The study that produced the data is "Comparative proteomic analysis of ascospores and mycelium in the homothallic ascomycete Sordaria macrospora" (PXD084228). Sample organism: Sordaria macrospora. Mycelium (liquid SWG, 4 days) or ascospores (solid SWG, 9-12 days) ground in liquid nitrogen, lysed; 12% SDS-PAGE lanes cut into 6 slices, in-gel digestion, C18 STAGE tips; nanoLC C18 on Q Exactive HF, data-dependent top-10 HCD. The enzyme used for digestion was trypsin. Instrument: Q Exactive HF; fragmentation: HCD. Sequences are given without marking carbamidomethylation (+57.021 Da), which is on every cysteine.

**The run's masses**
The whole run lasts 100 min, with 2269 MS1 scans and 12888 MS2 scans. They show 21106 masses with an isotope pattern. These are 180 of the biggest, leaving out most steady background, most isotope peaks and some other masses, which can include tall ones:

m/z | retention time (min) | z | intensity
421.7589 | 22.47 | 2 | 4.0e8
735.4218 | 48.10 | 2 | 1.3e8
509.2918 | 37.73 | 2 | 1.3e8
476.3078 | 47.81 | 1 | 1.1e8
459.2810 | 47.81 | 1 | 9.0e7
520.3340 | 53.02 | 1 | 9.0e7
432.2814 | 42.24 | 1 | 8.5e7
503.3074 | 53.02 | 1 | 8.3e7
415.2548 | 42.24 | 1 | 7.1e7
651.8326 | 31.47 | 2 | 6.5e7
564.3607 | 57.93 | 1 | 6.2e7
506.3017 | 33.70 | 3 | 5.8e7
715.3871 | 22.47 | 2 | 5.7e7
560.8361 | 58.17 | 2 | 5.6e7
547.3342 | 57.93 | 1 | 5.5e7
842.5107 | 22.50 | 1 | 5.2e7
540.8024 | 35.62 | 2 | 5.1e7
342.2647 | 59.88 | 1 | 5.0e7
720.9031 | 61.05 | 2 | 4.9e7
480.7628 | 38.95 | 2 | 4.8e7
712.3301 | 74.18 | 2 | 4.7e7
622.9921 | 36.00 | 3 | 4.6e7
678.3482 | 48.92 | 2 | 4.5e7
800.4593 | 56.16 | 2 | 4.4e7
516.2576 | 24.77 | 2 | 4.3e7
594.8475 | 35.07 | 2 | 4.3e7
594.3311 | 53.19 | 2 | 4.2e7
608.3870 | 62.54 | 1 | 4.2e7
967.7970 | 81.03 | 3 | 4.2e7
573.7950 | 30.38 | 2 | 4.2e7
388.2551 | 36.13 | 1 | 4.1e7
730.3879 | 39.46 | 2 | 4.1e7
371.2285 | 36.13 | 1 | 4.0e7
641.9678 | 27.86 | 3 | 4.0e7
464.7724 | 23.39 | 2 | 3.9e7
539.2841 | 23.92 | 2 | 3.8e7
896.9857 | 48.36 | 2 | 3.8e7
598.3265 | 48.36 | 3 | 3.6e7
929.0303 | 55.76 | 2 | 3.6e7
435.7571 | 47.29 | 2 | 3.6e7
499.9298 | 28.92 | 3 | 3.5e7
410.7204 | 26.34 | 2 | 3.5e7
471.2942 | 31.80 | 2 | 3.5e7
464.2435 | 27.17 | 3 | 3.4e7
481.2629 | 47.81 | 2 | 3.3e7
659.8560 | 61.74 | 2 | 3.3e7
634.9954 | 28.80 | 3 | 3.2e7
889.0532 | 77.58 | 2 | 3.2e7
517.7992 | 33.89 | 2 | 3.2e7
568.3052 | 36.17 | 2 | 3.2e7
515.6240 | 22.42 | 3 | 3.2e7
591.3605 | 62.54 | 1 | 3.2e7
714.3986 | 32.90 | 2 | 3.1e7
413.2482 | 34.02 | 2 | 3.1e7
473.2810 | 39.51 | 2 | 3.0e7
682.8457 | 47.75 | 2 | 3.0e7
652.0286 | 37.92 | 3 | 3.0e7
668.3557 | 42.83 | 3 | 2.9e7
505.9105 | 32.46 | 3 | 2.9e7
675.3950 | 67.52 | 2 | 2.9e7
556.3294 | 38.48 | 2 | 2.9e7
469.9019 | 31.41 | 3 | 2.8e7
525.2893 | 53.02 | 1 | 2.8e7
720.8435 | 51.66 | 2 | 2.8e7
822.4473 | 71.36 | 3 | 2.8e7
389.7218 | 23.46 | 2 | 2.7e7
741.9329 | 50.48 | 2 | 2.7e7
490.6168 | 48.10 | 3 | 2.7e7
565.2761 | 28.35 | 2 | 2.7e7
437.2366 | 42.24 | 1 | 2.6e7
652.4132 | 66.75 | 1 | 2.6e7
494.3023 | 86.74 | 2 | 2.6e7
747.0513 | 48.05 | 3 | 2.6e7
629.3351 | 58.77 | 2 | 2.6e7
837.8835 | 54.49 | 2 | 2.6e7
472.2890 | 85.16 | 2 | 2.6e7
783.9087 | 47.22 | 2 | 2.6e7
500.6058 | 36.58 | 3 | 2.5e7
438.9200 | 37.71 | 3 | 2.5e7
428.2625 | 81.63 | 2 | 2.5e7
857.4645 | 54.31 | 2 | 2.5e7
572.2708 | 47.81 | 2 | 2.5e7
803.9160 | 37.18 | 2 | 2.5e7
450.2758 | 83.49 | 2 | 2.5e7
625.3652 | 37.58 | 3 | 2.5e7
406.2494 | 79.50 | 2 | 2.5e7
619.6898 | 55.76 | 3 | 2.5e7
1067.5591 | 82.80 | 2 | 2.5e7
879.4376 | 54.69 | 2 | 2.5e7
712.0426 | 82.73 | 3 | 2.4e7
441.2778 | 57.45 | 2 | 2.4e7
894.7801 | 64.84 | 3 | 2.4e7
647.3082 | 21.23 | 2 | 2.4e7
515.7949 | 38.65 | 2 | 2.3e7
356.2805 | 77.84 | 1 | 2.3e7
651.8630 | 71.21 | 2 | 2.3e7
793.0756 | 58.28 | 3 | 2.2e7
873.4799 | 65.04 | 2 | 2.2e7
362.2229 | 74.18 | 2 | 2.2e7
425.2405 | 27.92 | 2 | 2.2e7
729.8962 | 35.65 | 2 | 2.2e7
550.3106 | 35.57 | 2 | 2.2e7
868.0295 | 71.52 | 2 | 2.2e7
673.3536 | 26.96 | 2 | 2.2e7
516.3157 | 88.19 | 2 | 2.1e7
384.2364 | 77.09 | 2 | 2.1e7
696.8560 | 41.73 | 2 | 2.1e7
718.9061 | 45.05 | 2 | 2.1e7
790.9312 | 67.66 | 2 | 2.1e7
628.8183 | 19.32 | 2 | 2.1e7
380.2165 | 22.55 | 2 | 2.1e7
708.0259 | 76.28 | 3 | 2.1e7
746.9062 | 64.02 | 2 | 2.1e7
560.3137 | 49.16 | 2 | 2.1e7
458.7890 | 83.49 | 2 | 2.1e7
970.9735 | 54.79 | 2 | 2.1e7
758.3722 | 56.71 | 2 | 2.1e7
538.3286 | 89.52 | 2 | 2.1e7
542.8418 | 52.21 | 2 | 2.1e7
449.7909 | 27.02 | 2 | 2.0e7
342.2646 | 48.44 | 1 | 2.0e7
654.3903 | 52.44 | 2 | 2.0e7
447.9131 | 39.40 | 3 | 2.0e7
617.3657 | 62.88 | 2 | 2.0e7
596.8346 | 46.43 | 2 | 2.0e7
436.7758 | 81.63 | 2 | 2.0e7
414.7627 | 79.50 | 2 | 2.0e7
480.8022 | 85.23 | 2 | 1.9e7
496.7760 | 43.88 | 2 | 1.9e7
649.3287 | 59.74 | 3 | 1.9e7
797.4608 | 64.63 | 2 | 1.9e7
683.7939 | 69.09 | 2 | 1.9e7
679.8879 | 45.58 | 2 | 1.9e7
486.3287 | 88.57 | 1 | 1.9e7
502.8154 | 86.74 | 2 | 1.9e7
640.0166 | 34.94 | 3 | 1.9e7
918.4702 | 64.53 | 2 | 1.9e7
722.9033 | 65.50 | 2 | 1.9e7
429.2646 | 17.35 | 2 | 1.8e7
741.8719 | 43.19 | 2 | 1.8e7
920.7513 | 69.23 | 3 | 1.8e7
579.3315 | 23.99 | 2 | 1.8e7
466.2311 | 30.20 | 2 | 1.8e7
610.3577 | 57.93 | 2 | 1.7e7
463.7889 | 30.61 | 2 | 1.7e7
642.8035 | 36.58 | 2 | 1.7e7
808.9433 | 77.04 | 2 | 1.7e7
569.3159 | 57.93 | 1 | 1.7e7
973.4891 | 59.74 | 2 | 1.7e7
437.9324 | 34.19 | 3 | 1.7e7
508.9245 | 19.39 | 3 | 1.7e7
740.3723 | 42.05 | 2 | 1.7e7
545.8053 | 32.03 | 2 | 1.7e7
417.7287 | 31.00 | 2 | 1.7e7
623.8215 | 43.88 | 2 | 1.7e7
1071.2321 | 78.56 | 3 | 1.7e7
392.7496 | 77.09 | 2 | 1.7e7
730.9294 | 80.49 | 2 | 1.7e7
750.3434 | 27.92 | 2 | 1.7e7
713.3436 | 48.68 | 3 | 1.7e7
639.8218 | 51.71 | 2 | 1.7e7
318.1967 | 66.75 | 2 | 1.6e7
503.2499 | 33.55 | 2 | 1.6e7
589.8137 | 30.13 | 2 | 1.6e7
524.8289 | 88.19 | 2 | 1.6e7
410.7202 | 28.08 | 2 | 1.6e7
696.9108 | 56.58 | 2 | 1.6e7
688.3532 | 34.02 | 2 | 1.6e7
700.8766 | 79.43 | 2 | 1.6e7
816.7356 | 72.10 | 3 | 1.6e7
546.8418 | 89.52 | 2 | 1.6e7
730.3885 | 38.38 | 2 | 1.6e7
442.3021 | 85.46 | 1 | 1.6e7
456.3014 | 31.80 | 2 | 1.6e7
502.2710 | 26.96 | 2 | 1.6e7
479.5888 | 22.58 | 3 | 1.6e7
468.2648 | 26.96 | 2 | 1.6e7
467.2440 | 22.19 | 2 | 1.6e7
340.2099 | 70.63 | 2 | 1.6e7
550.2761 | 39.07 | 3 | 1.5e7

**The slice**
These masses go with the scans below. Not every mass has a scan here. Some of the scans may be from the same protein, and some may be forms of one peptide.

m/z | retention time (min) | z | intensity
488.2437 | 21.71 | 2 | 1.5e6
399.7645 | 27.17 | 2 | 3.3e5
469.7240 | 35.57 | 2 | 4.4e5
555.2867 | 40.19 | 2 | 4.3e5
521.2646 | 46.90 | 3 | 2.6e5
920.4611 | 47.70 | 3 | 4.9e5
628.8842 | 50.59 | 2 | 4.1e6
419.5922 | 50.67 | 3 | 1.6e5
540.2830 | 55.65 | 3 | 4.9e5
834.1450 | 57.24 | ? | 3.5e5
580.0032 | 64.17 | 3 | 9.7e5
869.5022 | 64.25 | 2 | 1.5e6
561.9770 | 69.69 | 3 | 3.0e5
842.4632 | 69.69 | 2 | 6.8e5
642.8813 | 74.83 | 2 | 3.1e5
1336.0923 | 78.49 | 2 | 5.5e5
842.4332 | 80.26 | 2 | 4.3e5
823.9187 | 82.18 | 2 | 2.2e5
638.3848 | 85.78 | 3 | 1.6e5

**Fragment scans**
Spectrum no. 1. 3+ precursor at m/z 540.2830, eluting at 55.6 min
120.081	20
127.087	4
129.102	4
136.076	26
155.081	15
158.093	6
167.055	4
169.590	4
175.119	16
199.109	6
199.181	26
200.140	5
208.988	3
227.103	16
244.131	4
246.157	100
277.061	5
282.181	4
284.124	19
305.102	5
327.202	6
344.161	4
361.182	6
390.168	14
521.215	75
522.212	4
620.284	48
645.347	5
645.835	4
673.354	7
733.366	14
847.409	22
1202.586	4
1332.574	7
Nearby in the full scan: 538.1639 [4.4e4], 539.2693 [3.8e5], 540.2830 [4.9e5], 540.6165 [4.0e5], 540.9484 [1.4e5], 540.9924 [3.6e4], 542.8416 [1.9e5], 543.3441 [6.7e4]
Possible peptides:
1. LLGPEYVNLVCDAR (confidence 99%)
Assigned peaks: 127.087 is int(GP-CO); 136.076 is imm(Y); 155.081 is int(GP); 158.093 is y1-NH3; 175.119 is y1; 199.109 is int(PE-CO); 199.181 is a2; 227.103 is int(PE); 246.157 is y2; 284.124 is int(GPE); 327.202 is int(VNL); 344.161 is y3-NH3; 361.182 is y3; 390.168 is int(PEY); 521.215 is y4; 620.284 is y5; 673.354 is b6; 733.366 is y6; 847.409 is y7

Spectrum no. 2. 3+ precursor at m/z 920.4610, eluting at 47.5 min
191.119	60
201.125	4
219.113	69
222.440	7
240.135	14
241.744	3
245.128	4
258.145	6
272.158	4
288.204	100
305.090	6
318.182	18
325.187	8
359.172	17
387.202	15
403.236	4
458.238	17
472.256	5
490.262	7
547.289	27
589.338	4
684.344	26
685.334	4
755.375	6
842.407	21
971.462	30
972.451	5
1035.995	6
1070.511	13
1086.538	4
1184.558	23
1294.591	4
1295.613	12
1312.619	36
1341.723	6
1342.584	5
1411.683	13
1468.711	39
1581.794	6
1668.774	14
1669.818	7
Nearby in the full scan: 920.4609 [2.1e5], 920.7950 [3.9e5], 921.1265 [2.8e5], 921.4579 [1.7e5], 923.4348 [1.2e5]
Possible peptides:
1. AFVSALTADNTSLGVQNVESAHGSDIR (confidence 99%)
Assigned peaks: 191.119 is a2; 201.125 is int(SL); 219.113 is b2; 240.135 is int(VSA-H2O); 258.145 is int(VSA); 272.158 is int(SAL); 288.204 is y2; 318.182 is b3; 387.202 is b4-H2O; 403.236 is y3; 458.238 is b5-H2O; 472.256 is y4-H2O; 490.262 is y4; 547.289 is y5; 589.338 is b6; 684.344 is y6; 755.375 is y7; 842.407 is y8; 971.462 is y9; 1070.511 is y10; 1184.558 is y11; 1294.591 is y12-H2O; 1295.613 is y12-NH3; 1312.619 is y12; 1411.683 is y13; 1468.711 is y14; 1581.794 is y15

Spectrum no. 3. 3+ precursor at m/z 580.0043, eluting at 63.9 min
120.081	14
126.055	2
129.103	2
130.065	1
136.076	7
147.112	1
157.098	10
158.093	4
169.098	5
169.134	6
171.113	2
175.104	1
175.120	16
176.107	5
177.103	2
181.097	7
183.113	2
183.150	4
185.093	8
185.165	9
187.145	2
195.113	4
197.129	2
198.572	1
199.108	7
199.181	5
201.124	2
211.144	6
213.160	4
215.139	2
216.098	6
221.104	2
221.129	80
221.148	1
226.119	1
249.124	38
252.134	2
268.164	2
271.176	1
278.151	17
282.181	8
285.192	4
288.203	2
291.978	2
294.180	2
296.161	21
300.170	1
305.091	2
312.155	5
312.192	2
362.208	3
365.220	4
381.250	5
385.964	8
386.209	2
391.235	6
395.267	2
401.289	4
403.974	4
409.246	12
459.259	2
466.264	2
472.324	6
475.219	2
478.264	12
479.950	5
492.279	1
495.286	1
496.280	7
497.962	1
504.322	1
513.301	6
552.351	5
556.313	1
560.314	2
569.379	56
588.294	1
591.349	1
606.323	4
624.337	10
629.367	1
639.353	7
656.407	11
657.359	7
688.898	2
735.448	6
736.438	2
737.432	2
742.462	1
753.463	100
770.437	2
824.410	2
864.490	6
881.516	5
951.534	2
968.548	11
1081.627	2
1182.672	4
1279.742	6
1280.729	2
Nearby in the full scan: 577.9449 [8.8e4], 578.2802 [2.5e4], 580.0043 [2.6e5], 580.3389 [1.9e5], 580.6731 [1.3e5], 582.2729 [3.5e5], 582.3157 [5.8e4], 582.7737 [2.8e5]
Possible peptides:
1. TFLPPTLSQPSPALLR (confidence 99%)
Assigned peaks: 120.081 is imm(F); 157.098 is int(PS-CO); 158.093 is y1-NH3; 169.098 is int(PA); 171.113 is int(PT-CO); 175.120 is y1; 181.097 is int(PT-H2O); 183.113 is int(LS-H2O); 183.150 is int(LP-CO); 185.093 is int(PS); 187.145 is int(TL-CO); 195.113 is int(PP); 197.129 is int(TL-H2O); 199.108 is int(PT); 201.124 is int(LS); 211.144 is int(LP); 215.139 is int(TL); 216.098 is int(SQ); 221.129 is a2; 226.119 is int(QP); 249.124 is b2; 271.176 is y2-NH3; 278.151 is int(PPT-H2O); 282.181 is int(PAL); 285.192 is y5^2; 288.203 is y2; 294.180 is int(PTL-H2O); 296.161 is int(PPT); 312.192 is int(PTL); 362.208 is b3; 395.267 is int(PALL); 401.289 is y3; 409.246 is int(LPPT); 459.259 is b4; 466.264 is int(PSPAL); 472.324 is y4; 496.280 is int(PPTLS); 552.351 is y5-NH3; 556.313 is b5; 569.379 is y5; 624.337 is int(PPTLSQ); 629.367 is a6; 639.353 is b6-H2O; 656.407 is y6; 657.359 is b6; 688.898 is y13^2; 735.448 is y7-H2O; 736.438 is y7-NH3; 753.463 is y7; 770.437 is b7; 864.490 is y8-NH3; 881.516 is y8; 951.534 is y9-NH3; 968.548 is y9; 1081.627 is y10; 1182.672 is y11; 1279.742 is y12

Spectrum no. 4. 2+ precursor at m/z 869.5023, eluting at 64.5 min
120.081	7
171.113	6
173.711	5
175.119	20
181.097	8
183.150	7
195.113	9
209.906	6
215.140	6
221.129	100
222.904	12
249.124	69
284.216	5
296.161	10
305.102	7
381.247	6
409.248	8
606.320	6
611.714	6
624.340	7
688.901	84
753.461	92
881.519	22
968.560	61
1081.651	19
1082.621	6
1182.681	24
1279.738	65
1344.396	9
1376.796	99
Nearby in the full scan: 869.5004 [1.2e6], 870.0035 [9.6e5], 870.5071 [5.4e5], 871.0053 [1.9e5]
Same neutral mass as scan 3, at another charge. Recurring here: scan 3's y1, y7, y8, y9, y10, y11, y12 and y13^2.
Possible peptides:
1. TFLPPTLSQPSPALLR (confidence 99%)
Assigned peaks: 120.081 is imm(F); 175.119 is y1; 195.113 is int(PP); 215.140 is int(TL); 221.129 is a2; 249.124 is b2; 296.161 is int(PPT); 409.248 is int(LPPT); 624.340 is int(PPTLSQ); 688.901 is y13^2; 753.461 is y7; 881.519 is y8; 968.560 is y9; 1081.651 is y10; 1182.681 is y11; 1279.738 is y12; 1376.796 is y13

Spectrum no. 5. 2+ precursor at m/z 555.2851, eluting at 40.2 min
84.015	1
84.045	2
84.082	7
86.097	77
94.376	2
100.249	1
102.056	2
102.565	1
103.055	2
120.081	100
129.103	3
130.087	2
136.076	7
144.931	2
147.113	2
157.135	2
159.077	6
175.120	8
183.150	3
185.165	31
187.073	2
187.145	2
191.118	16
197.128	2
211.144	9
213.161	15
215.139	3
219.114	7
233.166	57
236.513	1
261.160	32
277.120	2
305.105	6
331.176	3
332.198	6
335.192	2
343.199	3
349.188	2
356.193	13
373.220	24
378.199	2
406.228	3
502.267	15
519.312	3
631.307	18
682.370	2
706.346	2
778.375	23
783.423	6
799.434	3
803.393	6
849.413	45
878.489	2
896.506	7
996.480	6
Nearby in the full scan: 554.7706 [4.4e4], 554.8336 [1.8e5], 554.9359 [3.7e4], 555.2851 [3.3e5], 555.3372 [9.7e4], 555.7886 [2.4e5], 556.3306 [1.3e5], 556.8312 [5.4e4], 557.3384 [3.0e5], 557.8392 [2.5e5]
Possible peptides:
1. LFAFEEPTR (confidence 99%)
Assigned peaks: 84.045 is imm(E-H2O); 86.097 is imm(L/I); 102.056 is imm(E); 120.081 is imm(F); 175.120 is y1; 191.118 is int(FA-CO); 219.114 is int(FA); 233.166 is a2; 261.160 is b2; 277.120 is int(FE); 332.198 is b3; 356.193 is y3-NH3; 373.220 is y3; 502.267 is y4; 631.307 is y5; 778.375 is y6; 849.413 is y7; 996.480 is y8

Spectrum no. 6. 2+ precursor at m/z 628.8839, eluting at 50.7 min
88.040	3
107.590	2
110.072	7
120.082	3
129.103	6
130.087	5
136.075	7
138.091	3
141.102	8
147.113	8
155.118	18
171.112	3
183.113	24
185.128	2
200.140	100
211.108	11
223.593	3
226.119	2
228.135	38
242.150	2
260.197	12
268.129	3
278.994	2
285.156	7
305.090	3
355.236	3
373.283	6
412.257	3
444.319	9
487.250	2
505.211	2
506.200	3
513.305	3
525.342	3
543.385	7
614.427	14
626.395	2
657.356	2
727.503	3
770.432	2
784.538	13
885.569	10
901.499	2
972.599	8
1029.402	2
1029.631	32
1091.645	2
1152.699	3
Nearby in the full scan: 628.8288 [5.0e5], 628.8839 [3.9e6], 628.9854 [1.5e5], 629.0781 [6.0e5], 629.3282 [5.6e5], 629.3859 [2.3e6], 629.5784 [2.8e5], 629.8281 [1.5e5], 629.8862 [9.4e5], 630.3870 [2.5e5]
Possible peptides:
1. NLGSTGIAVAILK (confidence 99%)
Assigned peaks: 129.103 is y1-H2O; 130.087 is y1-NH3; 147.113 is y1; 171.112 is int(LG); 185.128 is int(IA); 200.140 is a2; 211.108 is b2-NH3; 228.135 is b2; 242.150 is int(GIA); 260.197 is y2; 268.129 is b3-NH3; 285.156 is b3; 355.236 is int(IAVA); 373.283 is y3; 444.319 is y4; 543.385 is y5; 614.427 is y6; 727.503 is y7; 784.538 is y8; 885.569 is y9; 972.599 is y10; 1029.631 is y11

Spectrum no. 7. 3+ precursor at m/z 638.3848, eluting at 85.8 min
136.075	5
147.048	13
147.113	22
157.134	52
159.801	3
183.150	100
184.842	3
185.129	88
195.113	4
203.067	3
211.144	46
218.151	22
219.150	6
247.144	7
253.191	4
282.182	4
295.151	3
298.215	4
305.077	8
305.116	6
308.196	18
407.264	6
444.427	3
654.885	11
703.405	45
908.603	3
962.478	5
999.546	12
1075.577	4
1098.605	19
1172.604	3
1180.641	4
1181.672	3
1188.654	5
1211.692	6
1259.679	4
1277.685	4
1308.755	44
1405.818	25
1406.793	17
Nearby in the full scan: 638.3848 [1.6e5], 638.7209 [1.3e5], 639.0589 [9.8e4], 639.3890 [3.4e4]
Possible peptides:
1. LALPIPPIVLQYEIIAK and a sodium ion in place of a proton (+21.982 Da), position not fixed by the fragments (confidence 90%)
Assigned peaks: 136.075 is imm(Y); 147.113 is y1; 157.134 is a2; 183.150 is int(LP-CO); 185.129 is b2; 195.113 is int(PP); 211.144 is int(LP); 218.151 is y2; 282.182 is int(ALP); 298.215 is b3; 308.196 is int(PIP); 407.264 is int(PPIV); 654.885 is y11^2; 703.405 is y12^2; 999.546 is y8; 1098.605 is y9; 1211.692 is y10; 1308.755 is y11; 1405.818 is y12

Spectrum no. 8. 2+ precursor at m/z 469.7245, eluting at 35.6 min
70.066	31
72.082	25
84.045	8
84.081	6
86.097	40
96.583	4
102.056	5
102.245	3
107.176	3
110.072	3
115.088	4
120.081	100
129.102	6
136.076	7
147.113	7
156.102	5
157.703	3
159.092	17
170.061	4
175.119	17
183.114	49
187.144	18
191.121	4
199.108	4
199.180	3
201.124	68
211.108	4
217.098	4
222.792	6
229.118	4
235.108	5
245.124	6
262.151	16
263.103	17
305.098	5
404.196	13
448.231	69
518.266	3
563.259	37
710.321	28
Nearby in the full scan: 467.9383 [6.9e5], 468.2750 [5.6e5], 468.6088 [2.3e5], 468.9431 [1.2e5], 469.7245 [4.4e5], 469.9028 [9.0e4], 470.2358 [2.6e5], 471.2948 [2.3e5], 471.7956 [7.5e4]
Possible peptides:
1. EVFDWSR (confidence 99%)
Assigned peaks: 72.082 is imm(V); 84.045 is imm(E-H2O); 102.056 is a1; 120.081 is imm(F); 159.092 is imm(W); 175.119 is y1; 201.124 is a2; 211.108 is b2-H2O; 229.118 is b2; 235.108 is int(FD-CO); 245.124 is y2-NH3; 262.151 is y2; 263.103 is int(FD); 448.231 is y3; 563.259 is y4; 710.321 is y5

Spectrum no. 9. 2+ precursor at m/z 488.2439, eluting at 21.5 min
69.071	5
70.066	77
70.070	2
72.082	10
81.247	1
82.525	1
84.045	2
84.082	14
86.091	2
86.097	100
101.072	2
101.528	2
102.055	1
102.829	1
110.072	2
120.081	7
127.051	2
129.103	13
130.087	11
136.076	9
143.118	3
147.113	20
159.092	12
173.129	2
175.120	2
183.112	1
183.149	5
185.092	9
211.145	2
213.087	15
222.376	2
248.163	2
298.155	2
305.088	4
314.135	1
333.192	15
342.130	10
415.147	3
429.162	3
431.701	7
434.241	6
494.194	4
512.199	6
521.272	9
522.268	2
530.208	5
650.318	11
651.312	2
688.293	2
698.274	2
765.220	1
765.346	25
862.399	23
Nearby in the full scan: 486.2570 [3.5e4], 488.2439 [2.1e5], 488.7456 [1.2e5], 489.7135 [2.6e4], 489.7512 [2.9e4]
Possible peptides:
1. IPDESTWK (confidence 99%)
Assigned peaks: 70.066 is imm(P); 84.045 is imm(E-H2O); 84.082 is imm(K-NH3); 86.097 is imm(L/I); 102.055 is imm(E); 129.103 is y1-H2O; 130.087 is y1-NH3; 147.113 is y1; 159.092 is imm(W); 183.149 is a2; 185.092 is int(PD-CO); 211.145 is b2; 213.087 is int(PD); 333.192 is y2; 342.130 is int(PDE); 429.162 is int(PDES); 431.701 is y7^2; 434.241 is y3; 521.272 is y4; 530.208 is int(PDEST); 650.318 is y5; 765.346 is y6; 862.399 is y7

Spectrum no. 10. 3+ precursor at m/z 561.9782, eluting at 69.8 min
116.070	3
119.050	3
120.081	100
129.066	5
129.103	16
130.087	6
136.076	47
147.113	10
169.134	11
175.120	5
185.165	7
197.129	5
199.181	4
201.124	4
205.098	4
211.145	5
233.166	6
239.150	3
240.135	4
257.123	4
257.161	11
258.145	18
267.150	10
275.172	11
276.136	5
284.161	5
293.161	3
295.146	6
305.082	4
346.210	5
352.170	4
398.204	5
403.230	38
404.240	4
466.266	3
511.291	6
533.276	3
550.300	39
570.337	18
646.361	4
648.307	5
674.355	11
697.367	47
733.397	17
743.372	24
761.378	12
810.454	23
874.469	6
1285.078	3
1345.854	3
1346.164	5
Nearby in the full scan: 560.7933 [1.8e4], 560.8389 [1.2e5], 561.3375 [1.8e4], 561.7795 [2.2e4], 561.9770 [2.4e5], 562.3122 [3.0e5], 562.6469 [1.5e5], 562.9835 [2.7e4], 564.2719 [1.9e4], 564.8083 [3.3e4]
Possible peptides:
1. IPVSNYSLLFFGAQK (confidence 99%)
Assigned peaks: 120.081 is imm(F); 129.066 is int(GA); 129.103 is y1-H2O; 130.087 is y1-NH3; 136.076 is imm(Y); 147.113 is y1; 169.134 is int(PV-CO); 197.129 is int(PV); 201.124 is int(SL); 205.098 is int(FG); 211.145 is b2; 257.123 is int(GAQ); 257.161 is y2-H2O; 258.145 is y2-NH3; 267.150 is int(FF-CO); 275.172 is y2; 276.136 is int(FGA); 284.161 is int(PVS); 295.146 is int(FF); 346.210 is y3; 352.170 is int(FFG); 398.204 is int(PVSN); 403.230 is y4; 511.291 is b5; 533.276 is y5-NH3; 550.300 is y5; 646.361 is a6; 674.355 is b6; 697.367 is y6; 743.372 is b7-H2O; 761.378 is b7; 810.454 is y7; 874.469 is b8

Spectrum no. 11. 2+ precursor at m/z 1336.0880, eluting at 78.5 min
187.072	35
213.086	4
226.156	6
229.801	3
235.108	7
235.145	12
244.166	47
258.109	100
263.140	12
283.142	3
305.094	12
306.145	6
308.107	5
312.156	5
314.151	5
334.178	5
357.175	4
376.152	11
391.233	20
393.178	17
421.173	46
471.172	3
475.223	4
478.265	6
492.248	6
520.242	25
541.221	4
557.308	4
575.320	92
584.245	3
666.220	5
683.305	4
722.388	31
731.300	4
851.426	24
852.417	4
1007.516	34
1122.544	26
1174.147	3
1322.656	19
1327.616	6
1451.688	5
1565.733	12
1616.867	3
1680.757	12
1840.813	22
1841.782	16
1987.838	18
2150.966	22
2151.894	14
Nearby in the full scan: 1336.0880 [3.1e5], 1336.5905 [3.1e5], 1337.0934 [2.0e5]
Possible peptides:
1. DAAYVYFCDNETVDGVEFPSFPK with an M+1 precursor (confidence 95%)
Assigned peaks: 187.072 is b2; 226.156 is y2-H2O; 235.108 is int(AY); 235.145 is int(YV-CO); 244.166 is y2; 258.109 is b3; 263.140 is int(YV); 306.145 is int(AAY); 308.107 is int(FC); 334.178 is int(AYV); 391.233 is y3; 393.178 is a4; 421.173 is b4; 471.172 is int(YFC); 478.265 is y4; 492.248 is a5; 520.242 is b5; 557.308 is y5-H2O; 575.320 is y5; 683.305 is b6; 722.388 is y6; 851.426 is y7; 1007.516 is y9; 1122.544 is y10; 1322.656 is y12; 1451.688 is y13; 1565.733 is y14; 1680.757 is y15; 1840.813 is y16; 1987.838 is y17; 2150.966 is y18

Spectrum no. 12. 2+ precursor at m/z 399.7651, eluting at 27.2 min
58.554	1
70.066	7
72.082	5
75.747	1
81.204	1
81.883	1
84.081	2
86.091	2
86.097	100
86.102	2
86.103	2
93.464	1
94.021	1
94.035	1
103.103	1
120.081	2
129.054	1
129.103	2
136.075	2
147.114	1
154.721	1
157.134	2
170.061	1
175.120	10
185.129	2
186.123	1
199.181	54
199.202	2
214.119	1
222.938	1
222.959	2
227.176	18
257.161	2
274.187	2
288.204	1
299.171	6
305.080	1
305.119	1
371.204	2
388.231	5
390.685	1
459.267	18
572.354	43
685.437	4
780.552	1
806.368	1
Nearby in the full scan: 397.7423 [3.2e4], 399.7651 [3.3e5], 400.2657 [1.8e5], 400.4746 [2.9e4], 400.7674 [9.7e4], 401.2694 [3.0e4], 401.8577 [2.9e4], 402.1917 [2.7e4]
Possible peptides:
1. LLLANVR (confidence 99%)
Assigned peaks: 72.082 is imm(V); 86.097 is imm(L/I); 157.134 is int(LA-CO); 175.120 is y1; 185.129 is int(LA); 186.123 is int(NV-CO); 199.181 is a2; 214.119 is int(NV); 227.176 is b2; 257.161 is y2-NH3; 274.187 is y2; 299.171 is int(LAN); 371.204 is y3-NH3; 388.231 is y3; 459.267 is y4; 572.354 is y5; 685.437 is y6

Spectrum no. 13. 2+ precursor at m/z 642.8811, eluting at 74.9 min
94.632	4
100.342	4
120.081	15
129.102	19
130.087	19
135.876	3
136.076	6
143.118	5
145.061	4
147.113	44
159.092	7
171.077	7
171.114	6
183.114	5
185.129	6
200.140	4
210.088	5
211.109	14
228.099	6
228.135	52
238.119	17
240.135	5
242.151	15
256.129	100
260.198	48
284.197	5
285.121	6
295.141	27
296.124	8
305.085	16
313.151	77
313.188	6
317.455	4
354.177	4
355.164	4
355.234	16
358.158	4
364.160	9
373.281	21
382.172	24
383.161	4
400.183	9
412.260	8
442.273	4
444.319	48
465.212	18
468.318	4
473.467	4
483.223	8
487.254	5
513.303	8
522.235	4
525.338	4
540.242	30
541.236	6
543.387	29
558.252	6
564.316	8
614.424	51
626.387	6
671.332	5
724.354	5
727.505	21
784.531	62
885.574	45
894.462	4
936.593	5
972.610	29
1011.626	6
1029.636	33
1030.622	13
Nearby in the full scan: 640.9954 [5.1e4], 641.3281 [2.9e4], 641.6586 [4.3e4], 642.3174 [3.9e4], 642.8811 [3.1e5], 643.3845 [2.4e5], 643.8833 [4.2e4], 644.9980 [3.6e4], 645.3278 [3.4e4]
Compared with scan 6, this peptide measures about 27.99 Da heavier. The peaks in common include that scan's y4, y5, y6, y7, y8, y9, y10 and y11. Shifted by that mass: scan 6's b2 to 256.129, b3 to 313.151.
Possible peptides:
1. (+27.99)-NLGSTGIAVAILK (confidence 85%)
2. other (confidence 15%)
Assigned peaks: 129.102 is y1-H2O; 130.087 is y1-NH3; 143.118 is int(LG-CO); 145.061 is int(GS); 147.113 is y1; 171.114 is int(LG); 185.129 is int(IA); 228.135 is a2; 238.119 is b2-H2O; 242.151 is int(GIA); 256.129 is b2; 260.198 is y2; 284.197 is int(IAV); 295.141 is b3-H2O; 296.124 is b3-NH3; 313.151 is b3; 355.234 is int(IAVA); 373.281 is y3; 382.172 is b4-H2O; 383.161 is b4-NH3; 400.183 is b4; 444.319 is y4; 483.223 is b5-H2O; 540.242 is b6-H2O; 543.387 is y5; 558.252 is b6; 614.424 is y6; 671.332 is b7; 727.505 is y7; 784.531 is y8; 885.574 is y9; 894.462 is b10-H2O; 972.610 is y10; 1011.626 is y11-H2O; 1029.636 is y11

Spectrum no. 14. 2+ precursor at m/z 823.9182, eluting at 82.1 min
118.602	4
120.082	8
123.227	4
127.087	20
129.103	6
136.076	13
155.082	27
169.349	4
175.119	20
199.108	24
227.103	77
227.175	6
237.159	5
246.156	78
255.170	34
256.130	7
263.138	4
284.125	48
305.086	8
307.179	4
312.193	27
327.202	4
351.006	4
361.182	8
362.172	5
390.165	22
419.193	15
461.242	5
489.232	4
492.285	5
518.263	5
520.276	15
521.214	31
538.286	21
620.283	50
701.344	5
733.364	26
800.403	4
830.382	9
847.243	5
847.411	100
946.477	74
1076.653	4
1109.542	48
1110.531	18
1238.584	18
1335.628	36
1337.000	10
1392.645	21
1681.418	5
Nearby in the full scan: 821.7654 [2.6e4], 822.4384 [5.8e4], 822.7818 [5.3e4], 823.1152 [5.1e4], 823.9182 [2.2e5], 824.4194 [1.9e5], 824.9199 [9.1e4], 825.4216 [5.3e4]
Compared with scan 1, this peptide measures about 27.99 Da heavier. The peaks in common include that scan's y1, y2, y3, y4, y5, y6 and y7. Shifted by that mass: scan 1's b6 to 701.344.
Possible peptides:
1. (+27.99)-LLGPEYVNLVCDAR (confidence 85%)
2. other (confidence 15%)
Assigned peaks: 127.087 is int(GP-CO); 136.076 is imm(Y); 155.082 is int(GP); 175.119 is y1; 199.108 is int(PE-CO); 227.103 is int(PE); 227.175 is a2; 237.159 is b2-H2O; 246.156 is y2; 255.170 is b2; 263.138 is int(YV); 284.125 is int(GPE); 312.193 is b3; 327.202 is int(VNL); 361.182 is y3; 390.165 is int(PEY); 489.232 is int(PEYV); 520.276 is b5-H2O; 521.214 is y4; 538.286 is b5; 620.283 is y5; 701.344 is b6; 733.364 is y6; 830.382 is y7-NH3; 847.411 is y7; 946.477 is y8; 1109.542 is y9; 1238.584 is y10; 1335.628 is y11; 1392.645 is y12

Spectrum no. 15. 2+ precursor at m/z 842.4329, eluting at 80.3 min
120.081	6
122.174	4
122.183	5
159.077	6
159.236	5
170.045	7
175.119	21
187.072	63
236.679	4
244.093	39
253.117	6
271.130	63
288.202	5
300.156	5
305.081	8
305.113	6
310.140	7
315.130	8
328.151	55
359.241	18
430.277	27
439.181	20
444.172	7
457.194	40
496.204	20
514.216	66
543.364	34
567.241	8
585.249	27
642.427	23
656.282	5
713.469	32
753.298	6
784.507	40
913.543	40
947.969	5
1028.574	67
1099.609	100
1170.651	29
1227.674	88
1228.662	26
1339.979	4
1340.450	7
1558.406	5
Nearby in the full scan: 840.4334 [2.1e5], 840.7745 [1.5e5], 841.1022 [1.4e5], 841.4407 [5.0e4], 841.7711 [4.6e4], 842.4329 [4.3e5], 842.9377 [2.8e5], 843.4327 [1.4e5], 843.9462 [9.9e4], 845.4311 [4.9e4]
Possible peptides:
1. (+27.99)-ELGEGAADEAAVLAALR (confidence 85%)
2. other (confidence 15%)
Assigned peaks: 159.077 is int(GE-CO); 175.119 is y1; 187.072 is int(GE); 244.093 is int(GEG); 253.117 is b2-H2O; 271.130 is b2; 288.202 is y2; 300.156 is a3; 310.140 is b3-H2O; 315.130 is int(GEGA); 328.151 is b3; 359.241 is y3; 430.277 is y4; 439.181 is b4-H2O; 457.194 is b4; 496.204 is b5-H2O; 514.216 is b5; 543.364 is y5; 567.241 is b6-H2O; 585.249 is b6; 642.427 is y6; 656.282 is b7; 713.469 is y7; 753.298 is b8-H2O; 784.507 is y8; 913.543 is y9; 1028.574 is y10; 1099.609 is y11; 1170.651 is y12; 1227.674 is y13

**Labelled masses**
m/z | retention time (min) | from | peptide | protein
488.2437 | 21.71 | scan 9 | IPDESTWK | phosphoserine transaminase (A0A8S9A163)
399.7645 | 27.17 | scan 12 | LLLANVR | DUF410 domain protein (A0A8S8ZUD2)
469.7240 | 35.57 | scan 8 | EVFDWSR | DUF410 domain protein (A0A8S8ZUD2)
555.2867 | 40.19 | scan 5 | LFAFEEPTR | DUF410 domain protein (A0A8S8ZUD2)
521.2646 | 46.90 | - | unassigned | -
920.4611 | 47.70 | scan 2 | AFVSALTADNTSLGVQNVESAHGSDIR | DUF410 domain protein (A0A8S8ZUD2)
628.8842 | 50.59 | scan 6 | NLGSTGIAVAILK | phosphoserine transaminase (A0A8S9A163)
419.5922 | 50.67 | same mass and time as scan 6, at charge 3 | NLGSTGIAVAILK | phosphoserine transaminase (A0A8S9A163)
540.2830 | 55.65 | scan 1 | LLGPEYVNLVCDAR | phosphoserine transaminase (A0A8S9A163)
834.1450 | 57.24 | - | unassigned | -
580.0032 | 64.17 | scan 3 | TFLPPTLSQPSPALLR | phosphoserine transaminase (A0A8S9A163)
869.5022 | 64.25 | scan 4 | TFLPPTLSQPSPALLR | phosphoserine transaminase (A0A8S9A163)
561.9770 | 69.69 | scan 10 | IPVSNYSLLFFGAQK | phosphoserine transaminase (A0A8S9A163)
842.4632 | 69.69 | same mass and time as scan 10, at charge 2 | IPVSNYSLLFFGAQK | phosphoserine transaminase (A0A8S9A163)
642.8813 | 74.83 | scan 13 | (+27.99)-NLGSTGIAVAILK | phosphoserine transaminase (A0A8S9A163)
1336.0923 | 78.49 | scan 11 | DAAYVYFCDNETVDGVEFPSFPK with an M+1 precursor | phosphoserine transaminase (A0A8S9A163)
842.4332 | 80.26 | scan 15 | (+27.99)-ELGEGAADEAAVLAALR | phosphoserine transaminase (A0A8S9A163)
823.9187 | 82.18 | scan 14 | (+27.99)-LLGPEYVNLVCDAR | phosphoserine transaminase (A0A8S9A163)
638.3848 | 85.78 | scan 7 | LALPIPPIVLQYEIIAK with a sodium ion in place of a proton (+21.982 Da) (unlocalised) | phosphoserine transaminase (A0A8S9A163)

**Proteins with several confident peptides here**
- Scans 1, 3, 4, 6, 7, 9, 10, 11, 13, 14 and 15: 8 peptides of phosphoserine transaminase (SMACR_04494, A0A8S9A163). These scans cover residues 106-122, 150-163, 175-182, 186-208, 235-262, 264-279 and 281-297 of its 431 residues.
- Scans 2, 5, 8 and 12: 4 peptides of DUF410 domain protein (SMACR_07550, A0A8S8ZUD2). These scans cover residues 103-111, 117-123, 196-202 and 210-236 of its 342 residues.